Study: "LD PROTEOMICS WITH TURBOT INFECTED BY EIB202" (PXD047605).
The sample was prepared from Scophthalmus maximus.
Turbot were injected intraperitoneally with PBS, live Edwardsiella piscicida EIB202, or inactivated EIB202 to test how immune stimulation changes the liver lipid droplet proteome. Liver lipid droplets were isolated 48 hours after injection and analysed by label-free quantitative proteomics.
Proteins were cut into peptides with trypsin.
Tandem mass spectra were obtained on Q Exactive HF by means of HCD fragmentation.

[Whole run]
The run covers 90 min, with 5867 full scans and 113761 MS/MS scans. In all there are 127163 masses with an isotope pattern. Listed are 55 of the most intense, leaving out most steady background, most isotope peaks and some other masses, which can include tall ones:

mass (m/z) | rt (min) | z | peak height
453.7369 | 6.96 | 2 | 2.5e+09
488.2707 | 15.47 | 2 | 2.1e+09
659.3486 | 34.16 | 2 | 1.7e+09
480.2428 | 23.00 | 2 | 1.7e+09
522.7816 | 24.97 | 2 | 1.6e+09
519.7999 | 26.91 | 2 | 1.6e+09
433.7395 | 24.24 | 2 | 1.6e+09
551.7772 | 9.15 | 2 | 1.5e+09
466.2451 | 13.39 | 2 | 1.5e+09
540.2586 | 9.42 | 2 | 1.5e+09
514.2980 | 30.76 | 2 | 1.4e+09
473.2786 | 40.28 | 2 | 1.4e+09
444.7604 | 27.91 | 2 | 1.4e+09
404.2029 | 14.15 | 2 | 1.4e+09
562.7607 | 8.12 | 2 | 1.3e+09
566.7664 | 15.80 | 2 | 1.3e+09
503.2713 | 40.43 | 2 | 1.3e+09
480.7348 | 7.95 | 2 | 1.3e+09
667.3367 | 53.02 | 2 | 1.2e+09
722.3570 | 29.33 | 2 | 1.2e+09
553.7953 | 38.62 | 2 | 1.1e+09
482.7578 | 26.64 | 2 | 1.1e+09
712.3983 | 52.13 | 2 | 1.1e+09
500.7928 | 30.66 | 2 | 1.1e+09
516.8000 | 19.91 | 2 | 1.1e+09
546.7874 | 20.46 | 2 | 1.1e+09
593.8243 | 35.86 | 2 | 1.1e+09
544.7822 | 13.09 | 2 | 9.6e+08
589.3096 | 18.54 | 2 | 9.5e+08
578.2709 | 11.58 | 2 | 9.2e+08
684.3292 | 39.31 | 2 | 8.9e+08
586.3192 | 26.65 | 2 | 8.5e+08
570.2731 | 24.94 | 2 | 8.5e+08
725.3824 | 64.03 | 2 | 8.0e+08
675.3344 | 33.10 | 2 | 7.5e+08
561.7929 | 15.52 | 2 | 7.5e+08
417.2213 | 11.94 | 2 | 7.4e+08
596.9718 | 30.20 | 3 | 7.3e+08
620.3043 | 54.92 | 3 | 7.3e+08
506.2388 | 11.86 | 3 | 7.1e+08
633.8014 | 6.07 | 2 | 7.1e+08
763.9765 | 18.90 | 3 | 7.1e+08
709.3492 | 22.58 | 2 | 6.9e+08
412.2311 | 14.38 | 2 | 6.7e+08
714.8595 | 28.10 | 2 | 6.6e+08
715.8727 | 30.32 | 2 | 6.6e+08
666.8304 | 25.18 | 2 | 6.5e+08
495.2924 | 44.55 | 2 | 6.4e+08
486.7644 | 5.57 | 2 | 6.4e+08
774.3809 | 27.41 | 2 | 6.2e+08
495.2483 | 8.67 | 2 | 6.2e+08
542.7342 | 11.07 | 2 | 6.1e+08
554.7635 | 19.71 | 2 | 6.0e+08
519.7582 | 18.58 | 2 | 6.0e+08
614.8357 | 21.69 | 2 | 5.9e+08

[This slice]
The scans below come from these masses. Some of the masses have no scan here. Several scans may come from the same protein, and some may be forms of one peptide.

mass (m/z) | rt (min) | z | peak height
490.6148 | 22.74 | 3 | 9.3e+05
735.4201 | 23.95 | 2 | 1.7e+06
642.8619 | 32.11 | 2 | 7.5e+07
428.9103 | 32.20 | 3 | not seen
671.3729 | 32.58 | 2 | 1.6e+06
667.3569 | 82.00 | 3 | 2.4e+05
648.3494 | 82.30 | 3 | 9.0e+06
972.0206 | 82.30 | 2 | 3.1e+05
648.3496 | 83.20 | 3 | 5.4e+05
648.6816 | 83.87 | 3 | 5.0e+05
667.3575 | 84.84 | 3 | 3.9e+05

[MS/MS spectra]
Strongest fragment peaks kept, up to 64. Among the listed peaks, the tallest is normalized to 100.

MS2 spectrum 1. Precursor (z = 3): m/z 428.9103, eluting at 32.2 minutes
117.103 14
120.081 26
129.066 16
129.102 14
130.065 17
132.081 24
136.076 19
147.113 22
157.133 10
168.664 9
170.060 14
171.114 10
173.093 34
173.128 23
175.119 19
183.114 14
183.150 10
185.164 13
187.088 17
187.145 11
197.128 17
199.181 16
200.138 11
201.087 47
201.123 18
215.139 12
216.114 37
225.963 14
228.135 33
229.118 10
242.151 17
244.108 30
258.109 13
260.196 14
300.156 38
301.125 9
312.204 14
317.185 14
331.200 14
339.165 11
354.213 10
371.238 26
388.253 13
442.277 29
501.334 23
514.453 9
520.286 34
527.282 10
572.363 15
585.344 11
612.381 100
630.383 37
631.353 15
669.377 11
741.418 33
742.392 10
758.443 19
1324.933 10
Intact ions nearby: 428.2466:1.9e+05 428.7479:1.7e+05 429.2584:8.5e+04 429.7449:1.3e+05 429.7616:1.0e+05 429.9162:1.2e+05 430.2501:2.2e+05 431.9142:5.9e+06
Likeliest peptide: AEVQVQELQLK
Conf.: 99%
Protein: Myosin-9 (LOC118288546, A0A8D2ZMV8)
Fragment matches: 612.381: y5-H2O+ | 201.087: b2+ | 300.156: b3+ | 630.383: y5+ | 173.093: a2+ | 741.418: y6-NH3+ | 501.334: y4+ | 147.113: y1+ | 758.443: y6+ | 260.196: y2+ | 129.102: y1-H2O+ | 388.253: y3+ | 527.282: b5+

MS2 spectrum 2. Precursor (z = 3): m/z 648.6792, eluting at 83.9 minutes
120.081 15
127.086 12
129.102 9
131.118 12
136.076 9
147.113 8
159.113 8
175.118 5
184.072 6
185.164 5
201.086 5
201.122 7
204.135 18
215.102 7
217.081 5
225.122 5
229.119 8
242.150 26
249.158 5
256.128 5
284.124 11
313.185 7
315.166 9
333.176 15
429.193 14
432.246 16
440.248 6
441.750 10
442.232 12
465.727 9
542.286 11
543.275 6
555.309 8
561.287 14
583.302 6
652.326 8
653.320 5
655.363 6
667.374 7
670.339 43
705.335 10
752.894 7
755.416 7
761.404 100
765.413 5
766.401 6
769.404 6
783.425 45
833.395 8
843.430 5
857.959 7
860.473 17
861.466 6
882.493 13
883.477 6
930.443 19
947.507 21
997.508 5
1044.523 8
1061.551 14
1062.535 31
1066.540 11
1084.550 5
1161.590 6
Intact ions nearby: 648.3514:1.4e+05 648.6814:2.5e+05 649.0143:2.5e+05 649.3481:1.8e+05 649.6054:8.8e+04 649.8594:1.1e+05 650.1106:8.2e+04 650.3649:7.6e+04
Likeliest peptide: LQAELDIVN(+0.98)SVLSEVEGK
Conf.: 90%
Protein: Myosin-9 (LOC118288546, A0A8D2ZMV8)
Fragment matches: 761.404: y7+ | 783.425: b7+ | 670.339: b6+ | 1062.535: y10+ | 242.150: b2+ | 947.507: y9+ | 204.135: y2+ | 860.473: y8+ | 432.246: y4+ | 333.176: y3+ | 561.287: y5+ | 882.493: b8+ | 442.232: b4+ | 1066.540: b10-H2O+ | 129.102: y1-H2O+ | 315.166: y3-H2O+ | 1044.523: y10-H2O+ | 229.119: internal LD | 147.113: y1+ | 652.326: b6-H2O+ | 555.309: b5+ | 215.102: internal VN(+0.98) | 313.185: b3+ | 201.122: internal LS | 766.401: b7-NH3+ | 543.275: y5-H2O+ | 1161.590: y11+ | 201.086: internal AE | 997.508: b9+ | 653.320: b6-NH3+ | 1084.550: b10+ | 765.413: b7-H2O+ | 217.081: internal SE | 225.122: b2-NH3+

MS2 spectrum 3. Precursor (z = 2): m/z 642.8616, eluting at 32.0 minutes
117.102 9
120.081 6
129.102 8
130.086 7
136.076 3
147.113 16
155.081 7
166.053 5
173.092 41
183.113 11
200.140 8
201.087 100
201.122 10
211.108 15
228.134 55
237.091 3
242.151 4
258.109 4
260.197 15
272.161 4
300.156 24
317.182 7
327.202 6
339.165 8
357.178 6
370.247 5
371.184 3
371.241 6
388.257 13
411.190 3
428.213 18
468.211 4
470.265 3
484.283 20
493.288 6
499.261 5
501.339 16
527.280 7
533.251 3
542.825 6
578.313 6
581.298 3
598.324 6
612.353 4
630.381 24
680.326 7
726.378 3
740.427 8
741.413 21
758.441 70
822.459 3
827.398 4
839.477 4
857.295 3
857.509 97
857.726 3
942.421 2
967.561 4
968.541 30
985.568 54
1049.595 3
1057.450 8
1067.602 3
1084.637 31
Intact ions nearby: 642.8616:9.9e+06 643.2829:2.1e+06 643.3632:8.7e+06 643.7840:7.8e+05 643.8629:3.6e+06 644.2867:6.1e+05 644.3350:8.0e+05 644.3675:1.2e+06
Same neutral mass as scan 1, at another charge and at about the same time. Shared peaks include scan 1's b3+, b5+, y1+, y2+, y3+, y4+, y5+ and y6+.
Likeliest peptide: AEVQVQELQLK
Conf.: 99%
Protein: Myosin-9 (LOC118288546, A0A8D2ZMV8)
Fragment matches: 201.087: b2+ | 857.509: y7+ | 758.441: y6+ | 228.134: internal VQ | 985.568: y8+ | 173.092: a2+ | 1084.637: y9+ | 968.541: y8-NH3+ | 630.381: y5+ | 300.156: b3+ | 741.413: y6-NH3+ | 484.283: y8-H2O++ | 428.213: b4+ | 501.339: y4+ | 147.113: y1+ | 260.197: y2+ | 388.257: y3+ | 339.165: internal EVQ-H2O | 200.140: internal VQ-CO | 740.427: y6-H2O+ | 129.102: y1-H2O+ | 130.086: y1-NH3+ | 527.280: b5+ | 327.202: internal VQV | 542.825: y9++ | 357.178: internal EVQ | 493.288: y8++ | 370.247: y3-H2O+ | 272.161: a3+ | 258.109: internal QE | 967.561: y8-H2O+ | 242.151: internal LQ | 411.190: b4-NH3+ | 1067.602: y9-NH3+

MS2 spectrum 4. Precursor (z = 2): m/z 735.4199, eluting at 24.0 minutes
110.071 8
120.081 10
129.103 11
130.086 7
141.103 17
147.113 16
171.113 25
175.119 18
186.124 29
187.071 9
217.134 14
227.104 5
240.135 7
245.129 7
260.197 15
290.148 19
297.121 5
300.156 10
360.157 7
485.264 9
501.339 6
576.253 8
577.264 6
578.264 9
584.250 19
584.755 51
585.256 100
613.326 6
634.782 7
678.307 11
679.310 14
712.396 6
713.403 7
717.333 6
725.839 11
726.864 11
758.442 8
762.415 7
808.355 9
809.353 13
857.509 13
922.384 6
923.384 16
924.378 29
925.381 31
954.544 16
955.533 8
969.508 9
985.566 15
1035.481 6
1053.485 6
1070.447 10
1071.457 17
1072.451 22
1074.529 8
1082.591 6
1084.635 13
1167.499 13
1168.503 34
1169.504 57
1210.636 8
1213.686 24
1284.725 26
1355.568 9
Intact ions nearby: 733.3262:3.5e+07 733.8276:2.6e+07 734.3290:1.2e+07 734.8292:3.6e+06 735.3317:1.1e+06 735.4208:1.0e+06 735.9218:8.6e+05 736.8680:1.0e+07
Against scan 1, this peptide measures about 185.12 Da heavier. The peaks in common include scan 1's y1+, y2+, y4+ and y6+. Moved by the same mass: scan 1's b3+ to 485.264 (b4+ here), b5+ to 712.396 (b6+ here).
Likeliest peptide: (+57.02)-KAEVQVQELQLK
Conf.: 60%
Also possible: K(+57.02)AEVQVQELQLK (30%)
The fragments leave the site open.
Protein: Myosin-9 (LOC118288546, A0A8D2ZMV8)
Fragment matches, taking the likeliest candidate: 186.124: b1+ | 1284.725: y11+ | 1213.686: y10+ | 147.113: y1+ | 985.566: y8+ | 260.197: y2+ | 1084.635: y9+ | 857.509: y7+ | 129.103: y1-H2O+ | 300.156: internal AEV | 485.264: b4+ | 969.508: b8+ | 1210.636: b10+ | 758.442: y6+ | 240.135: b2-NH3+ | 130.086: y1-NH3+ | 712.396: b6+ | 613.326: b5+ | 501.339: y4+ | 1082.591: b9+

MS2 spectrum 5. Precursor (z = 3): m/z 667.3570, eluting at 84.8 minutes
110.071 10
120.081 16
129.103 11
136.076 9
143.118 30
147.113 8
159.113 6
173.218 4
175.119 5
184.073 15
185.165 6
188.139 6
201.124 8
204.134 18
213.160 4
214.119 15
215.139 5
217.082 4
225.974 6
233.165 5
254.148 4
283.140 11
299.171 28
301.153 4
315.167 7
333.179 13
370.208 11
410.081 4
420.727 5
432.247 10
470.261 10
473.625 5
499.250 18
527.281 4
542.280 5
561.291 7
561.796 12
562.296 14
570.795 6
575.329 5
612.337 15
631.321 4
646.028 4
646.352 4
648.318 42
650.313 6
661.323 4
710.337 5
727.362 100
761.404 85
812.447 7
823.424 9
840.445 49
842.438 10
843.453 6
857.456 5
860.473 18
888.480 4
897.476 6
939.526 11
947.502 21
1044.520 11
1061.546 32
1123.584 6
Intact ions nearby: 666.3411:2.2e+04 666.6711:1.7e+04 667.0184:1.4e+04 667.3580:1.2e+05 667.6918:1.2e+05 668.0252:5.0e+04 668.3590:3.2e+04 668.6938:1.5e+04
Relative to scan 2, the neutral mass is about 56.03 Da heavier. Recurring here: scan 2's y1+, y2+, y3+, y4+, y5+, y7+, y8+ and y9+.
Likeliest peptide: (+57.02)-LQAELDIVNSVLSEVEGK
Conf.: 65%
Protein: Myosin-9 (LOC118288546, A0A8D2ZMV8), if the peptide is right
Fragment matches: 727.362: b6+ | 761.404: y7+ | 840.445: b7+ | 648.318: y6+ | 1061.546: y10+ | 143.118: a1+ | 299.171: b2+ | 947.502: y9+ | 860.473: y8+ | 499.250: b4+ | 204.134: y2+ | 612.337: b5+ | 214.119: internal VN | 333.179: y3+ | 370.208: b3+ | 129.103: y1-H2O+ | 283.140: internal VNS-H2O | 1044.520: y10-NH3+ | 432.247: y4+ | 842.438: y16-H2O++ | 823.424: b7-NH3+ | 147.113: y1+ | 201.124: internal LS | 315.167: y3-H2O+ | 812.447: a7+ | 561.291: y5+ | 843.453: y8-NH3+ | 185.165: internal IV-CO | 710.337: b6-NH3+ | 213.160: internal IV | 301.153: internal VNS | 217.082: internal SE

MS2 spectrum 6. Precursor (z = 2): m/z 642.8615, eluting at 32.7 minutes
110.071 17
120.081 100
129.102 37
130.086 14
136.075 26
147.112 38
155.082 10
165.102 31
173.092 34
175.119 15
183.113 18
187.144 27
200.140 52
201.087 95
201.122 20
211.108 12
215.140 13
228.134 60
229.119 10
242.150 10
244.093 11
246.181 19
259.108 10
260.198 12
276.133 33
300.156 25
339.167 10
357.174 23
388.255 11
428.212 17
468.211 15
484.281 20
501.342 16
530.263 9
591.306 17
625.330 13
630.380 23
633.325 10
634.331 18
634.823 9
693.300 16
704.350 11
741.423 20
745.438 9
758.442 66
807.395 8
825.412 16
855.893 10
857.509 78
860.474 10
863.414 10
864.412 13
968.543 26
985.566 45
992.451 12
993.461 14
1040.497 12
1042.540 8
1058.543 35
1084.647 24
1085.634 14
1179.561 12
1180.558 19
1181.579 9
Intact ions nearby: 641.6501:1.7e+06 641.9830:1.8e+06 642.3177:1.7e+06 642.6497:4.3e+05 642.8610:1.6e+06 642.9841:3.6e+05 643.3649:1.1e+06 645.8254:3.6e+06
Same precursor as scan 3. Shared peaks include that scan's y2+, y3+, y4+, y5+, y6+, y7+, y8+ and y9+.
Likeliest peptide: AEVQVQELQLK
Conf.: 99%
Protein: Myosin-9 (LOC118288546, A0A8D2ZMV8)
Fragment matches: 201.087: b2+ | 857.509: y7+ | 758.442: y6+ | 985.566: y8+ | 147.112: y1+ | 129.102: y1-H2O+ | 173.092: a2+ | 968.543: y8-NH3+ | 300.156: b3+ | 1084.647: y9+ | 357.174: internal EVQ | 630.380: y5+ | 484.281: y8-H2O++ | 741.423: y6-NH3+ | 428.212: b4+ | 501.342: y4+ | 130.086: y1-NH3+ | 260.198: y2+ | 388.255: y3+ | 339.167: internal EVQ-H2O

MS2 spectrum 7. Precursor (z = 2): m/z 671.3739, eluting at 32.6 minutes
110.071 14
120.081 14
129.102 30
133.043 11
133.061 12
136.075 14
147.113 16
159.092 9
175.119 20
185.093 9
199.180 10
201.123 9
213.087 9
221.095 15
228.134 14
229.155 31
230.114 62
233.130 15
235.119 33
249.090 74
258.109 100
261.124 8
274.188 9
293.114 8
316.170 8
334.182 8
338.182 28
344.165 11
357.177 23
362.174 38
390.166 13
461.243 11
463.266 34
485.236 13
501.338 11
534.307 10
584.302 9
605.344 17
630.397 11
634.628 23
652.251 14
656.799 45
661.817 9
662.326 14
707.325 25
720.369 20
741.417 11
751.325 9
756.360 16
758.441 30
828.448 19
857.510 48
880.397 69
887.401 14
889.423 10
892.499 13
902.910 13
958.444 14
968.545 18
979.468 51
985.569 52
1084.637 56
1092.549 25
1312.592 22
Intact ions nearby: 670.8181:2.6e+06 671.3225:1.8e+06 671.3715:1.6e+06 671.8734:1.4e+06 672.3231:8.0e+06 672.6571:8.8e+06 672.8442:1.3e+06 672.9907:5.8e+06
Relative to scan 1, this peptide measures about 57.02 Da heavier. Recurring here: that scan's y1+, y4+ and y6+. Moved by the same mass: scan 1's b2+ to 258.109, b3+ to 357.177, b5+ to 584.302.
Likeliest peptide: (+57.02)-AEVQVQELQLK
Conf.: 60%
Also possible: AE(+57.02)VQVQELQLK (10%)
The fragments leave the site open.
Protein: Myosin-9 (LOC118288546, A0A8D2ZMV8), if the peptide is right
Fragment matches, taking the likeliest candidate: 258.109: b2+ | 230.114: a2+ | 1084.637: y9+ | 985.569: y8+ | 857.510: y7+ | 129.102: y1-H2O+ | 758.441: y6+ | 357.177: b3+ | 968.545: y8-NH3+ | 147.113: y1+ | 485.236: b4+ | 501.338: y4+ | 741.417: y6-NH3+ | 534.307: y9-NH3++ | 584.302: b5+

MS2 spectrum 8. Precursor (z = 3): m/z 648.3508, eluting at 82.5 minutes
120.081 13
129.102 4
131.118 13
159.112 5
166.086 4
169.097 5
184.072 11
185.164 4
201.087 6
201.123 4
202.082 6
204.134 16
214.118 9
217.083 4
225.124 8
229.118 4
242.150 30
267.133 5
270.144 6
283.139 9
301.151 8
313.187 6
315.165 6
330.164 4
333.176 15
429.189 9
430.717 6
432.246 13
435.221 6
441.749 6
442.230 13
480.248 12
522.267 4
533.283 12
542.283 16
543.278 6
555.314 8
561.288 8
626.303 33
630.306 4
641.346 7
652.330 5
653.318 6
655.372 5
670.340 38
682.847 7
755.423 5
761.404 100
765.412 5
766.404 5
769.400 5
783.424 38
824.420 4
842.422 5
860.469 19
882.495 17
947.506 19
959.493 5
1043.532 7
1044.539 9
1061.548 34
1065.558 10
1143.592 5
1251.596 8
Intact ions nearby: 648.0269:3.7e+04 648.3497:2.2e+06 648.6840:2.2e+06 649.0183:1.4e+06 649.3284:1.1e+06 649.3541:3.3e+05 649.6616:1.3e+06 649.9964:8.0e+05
Compared with scan 2, the neutral mass is about 0.99 Da lighter. The peaks in common include scan 2's b8+, y2+, y3+, y4+, y5+, y7+, y8+ and y9+. Shifted by that mass: scan 2's y10+ to 1061.548.
Likeliest peptide: LQAELDIVNSVLSEVEGK
Conf.: 99%
Protein: Myosin-9 (LOC118288546, A0A8D2ZMV8)
Fragment matches: 761.404: y7+ | 670.340: b6+ | 783.424: b7+ | 1061.548: y10+ | 242.150: b2+ | 860.469: y8+ | 947.506: y9+ | 882.495: b8+ | 204.134: y2+ | 333.176: y3+ | 432.246: y4+ | 442.230: b4+ | 184.072: internal NS-H2O | 1065.558: b10-H2O+ | 283.139: internal VNS-H2O | 214.118: internal VN | 561.288: y5+ | 225.124: b2-NH3+ | 301.151: internal VNS | 555.314: b5+ | 1043.532: y10-H2O+ | 315.165: y3-H2O+ | 313.187: b3+ | 543.278: y5-H2O+ | 653.318: b6-NH3+ | 201.087: internal AE | 202.082: internal NS | 652.330: b6-H2O+ | 1143.592: y11-NH3+ | 765.412: b7-H2O+ | 766.404: b7-NH3+ | 217.083: internal SE | 201.123: internal LS | 229.118: internal LD | 330.164: internal LSE | 129.102: y1-H2O+ | 522.267: y10-H2O++ | 630.306: y6-H2O+

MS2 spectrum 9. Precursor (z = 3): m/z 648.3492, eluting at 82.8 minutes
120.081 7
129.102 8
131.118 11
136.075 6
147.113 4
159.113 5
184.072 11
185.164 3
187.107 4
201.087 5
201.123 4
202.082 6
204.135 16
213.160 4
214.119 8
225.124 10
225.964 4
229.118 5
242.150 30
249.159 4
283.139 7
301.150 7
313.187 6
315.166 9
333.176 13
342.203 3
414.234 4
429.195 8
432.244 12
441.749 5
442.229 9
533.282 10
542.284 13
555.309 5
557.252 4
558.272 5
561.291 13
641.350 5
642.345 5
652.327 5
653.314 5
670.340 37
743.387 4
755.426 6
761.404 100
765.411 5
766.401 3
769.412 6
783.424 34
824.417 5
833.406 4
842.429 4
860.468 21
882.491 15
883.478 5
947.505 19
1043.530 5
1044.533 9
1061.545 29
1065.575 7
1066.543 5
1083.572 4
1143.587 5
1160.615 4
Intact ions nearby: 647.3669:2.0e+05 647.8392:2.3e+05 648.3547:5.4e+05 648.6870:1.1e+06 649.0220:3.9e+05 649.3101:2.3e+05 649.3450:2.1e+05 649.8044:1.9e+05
The same precursor as scan 8 and at about the same time. The peaks in common include scan 8's y2+, y3+, y4+, y5+, y7+, y8+, y9+ and y10+.
Likeliest peptide: LQAELDIVNSVLSEVEGK
Conf.: 99%
Protein: Myosin-9 (LOC118288546, A0A8D2ZMV8)
Fragment matches: 761.404: y7+ | 670.340: b6+ | 783.424: b7+ | 242.150: b2+ | 1061.545: y10+ | 860.468: y8+ | 947.505: y9+ | 204.135: y2+ | 882.491: b8+ | 561.291: y5+ | 333.176: y3+ | 432.244: y4+ | 184.072: internal NS-H2O | 225.124: b2-NH3+ | 315.166: y3-H2O+ | 442.229: b4+ | 214.119: internal VN | 429.195: internal AELD | 129.102: y1-H2O+ | 283.139: internal VNS-H2O | 301.150: internal VNS | 755.426: a7+ | 313.187: b3+ | 202.082: internal NS | 229.118: internal LD | 1143.587: y11-NH3+ | 201.087: internal AE | 1043.530: y10-H2O+ | 555.309: b5+ | 765.411: b7-H2O+ | 1066.543: b10-NH3+ | 653.314: b6-NH3+ | 652.327: b6-H2O+ | 642.345: parent-H2O+++ | 1160.615: y11+ | 147.113: y1+ | 213.160: internal IV | 1083.572: b10+ | 414.234: y4-H2O+ | 187.107: y2-NH3+ | 201.123: internal LS | 743.387: y7-H2O+ | 185.164: internal IV-CO | 766.401: b7-NH3+ | 342.203: internal LDI

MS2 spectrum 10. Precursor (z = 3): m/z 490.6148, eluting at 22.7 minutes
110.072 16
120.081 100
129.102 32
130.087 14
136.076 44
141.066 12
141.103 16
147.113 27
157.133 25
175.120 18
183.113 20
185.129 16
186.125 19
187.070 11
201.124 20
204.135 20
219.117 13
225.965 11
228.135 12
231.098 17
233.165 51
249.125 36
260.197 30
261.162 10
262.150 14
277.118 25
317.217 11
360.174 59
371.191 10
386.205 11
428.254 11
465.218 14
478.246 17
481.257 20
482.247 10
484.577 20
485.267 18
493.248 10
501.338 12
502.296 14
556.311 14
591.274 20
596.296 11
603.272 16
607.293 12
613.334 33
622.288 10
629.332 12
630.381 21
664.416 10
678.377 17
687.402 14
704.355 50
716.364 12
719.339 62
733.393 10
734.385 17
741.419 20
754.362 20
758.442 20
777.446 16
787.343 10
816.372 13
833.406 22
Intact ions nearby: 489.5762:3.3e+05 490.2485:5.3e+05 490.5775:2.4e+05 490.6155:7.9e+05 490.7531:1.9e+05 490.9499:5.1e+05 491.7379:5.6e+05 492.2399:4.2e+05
Against scan 1, the neutral mass is about 185.11 Da heavier. Shared peaks include scan 1's y1+, y2+, y4+, y5+ and y6+. Moved by the same mass: scan 1's b2+ to 386.205 (b3+ here), b3+ to 485.267 (b4+ here).
Likeliest peptide: (+57.02)-KAEVQVQELQLK
Conf.: 75%
Also possible: K(+57.02)AEVQVQELQLK (10%)
The fragments leave the site open.
Protein: Myosin-9 (LOC118288546, A0A8D2ZMV8)
Fragment matches, taking the likeliest candidate: 120.081: b2-H2O++ | 613.334: b5+ | 129.102: y1-H2O+ | 260.197: y2+ | 147.113: y1+ | 630.381: y5+ | 741.419: y6-NH3+ | 758.442: y6+ | 186.125: b1+ | 485.267: b4+ | 130.087: y1-NH3+ | 501.338: y4+ | 596.296: b5-NH3+ | 386.205: b3+ | 371.191: internal QEL

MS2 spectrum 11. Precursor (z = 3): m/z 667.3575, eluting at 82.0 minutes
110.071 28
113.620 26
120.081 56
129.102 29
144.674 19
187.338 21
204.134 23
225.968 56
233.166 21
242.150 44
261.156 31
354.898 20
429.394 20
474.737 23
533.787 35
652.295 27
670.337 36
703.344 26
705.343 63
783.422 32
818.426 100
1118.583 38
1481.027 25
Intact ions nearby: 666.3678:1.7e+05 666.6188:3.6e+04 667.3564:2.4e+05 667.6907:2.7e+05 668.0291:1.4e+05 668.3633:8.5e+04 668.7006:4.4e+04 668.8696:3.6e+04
Likeliest peptide: LQAELDIVNSVLSEVE(+57.02)GK
Conf.: 20%
Also possible: LQAELDIVNSVLSE(+57.02)VEGK (15%)
The fragments leave the site open.
Protein: Myosin-9 (LOC118288546, A0A8D2ZMV8), if the peptide is right
Fragment matches, taking the likeliest candidate: 818.426: y7+ | 705.343: y6+ | 242.150: b2+ | 1118.583: y10+ | 670.337: b6+ | 783.422: b7+ | 129.102: y1-H2O+ | 204.134: y2+

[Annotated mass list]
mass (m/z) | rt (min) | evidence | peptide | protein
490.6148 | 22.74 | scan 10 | (+57.02)-KAEVQVQELQLK (site uncertain) | Myosin-9 (A0A8D2ZMV8)
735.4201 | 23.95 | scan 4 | (+57.02)-KAEVQVQELQLK (site uncertain) | Myosin-9 (A0A8D2ZMV8)
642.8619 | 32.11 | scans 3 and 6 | AEVQVQELQLK | Myosin-9 (A0A8D2ZMV8)
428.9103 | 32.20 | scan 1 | AEVQVQELQLK | Myosin-9 (A0A8D2ZMV8)
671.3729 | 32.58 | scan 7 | (+57.02)-AEVQVQELQLK (uncertain) | Myosin-9 (A0A8D2ZMV8), if the peptide is right
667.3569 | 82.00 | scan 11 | LQAELDIVNSVLSEVE(+57.02)GK (only a guess) | Myosin-9 (A0A8D2ZMV8), if the peptide is right
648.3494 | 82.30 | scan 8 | LQAELDIVNSVLSEVEGK | Myosin-9 (A0A8D2ZMV8)
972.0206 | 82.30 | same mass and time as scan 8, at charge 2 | LQAELDIVNSVLSEVEGK | Myosin-9 (A0A8D2ZMV8)
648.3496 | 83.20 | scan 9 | LQAELDIVNSVLSEVEGK | Myosin-9 (A0A8D2ZMV8)
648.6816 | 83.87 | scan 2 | LQAELDIVN(+0.98)SVLSEVEGK | Myosin-9 (A0A8D2ZMV8)
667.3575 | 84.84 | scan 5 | (+57.02)-LQAELDIVNSVLSEVEGK (uncertain) | Myosin-9 (A0A8D2ZMV8), if the peptide is right

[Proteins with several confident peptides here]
- Scans 1, 2, 3, 4, 6, 8, 9 and 10: 3 peptides of Myosin-9 (LOC118288546, A0A8D2ZMV8). These scans cover residues 1252-1263 and 1281-1298 of its 1959 residues. Scans 5, 7 and 11 may belong here too.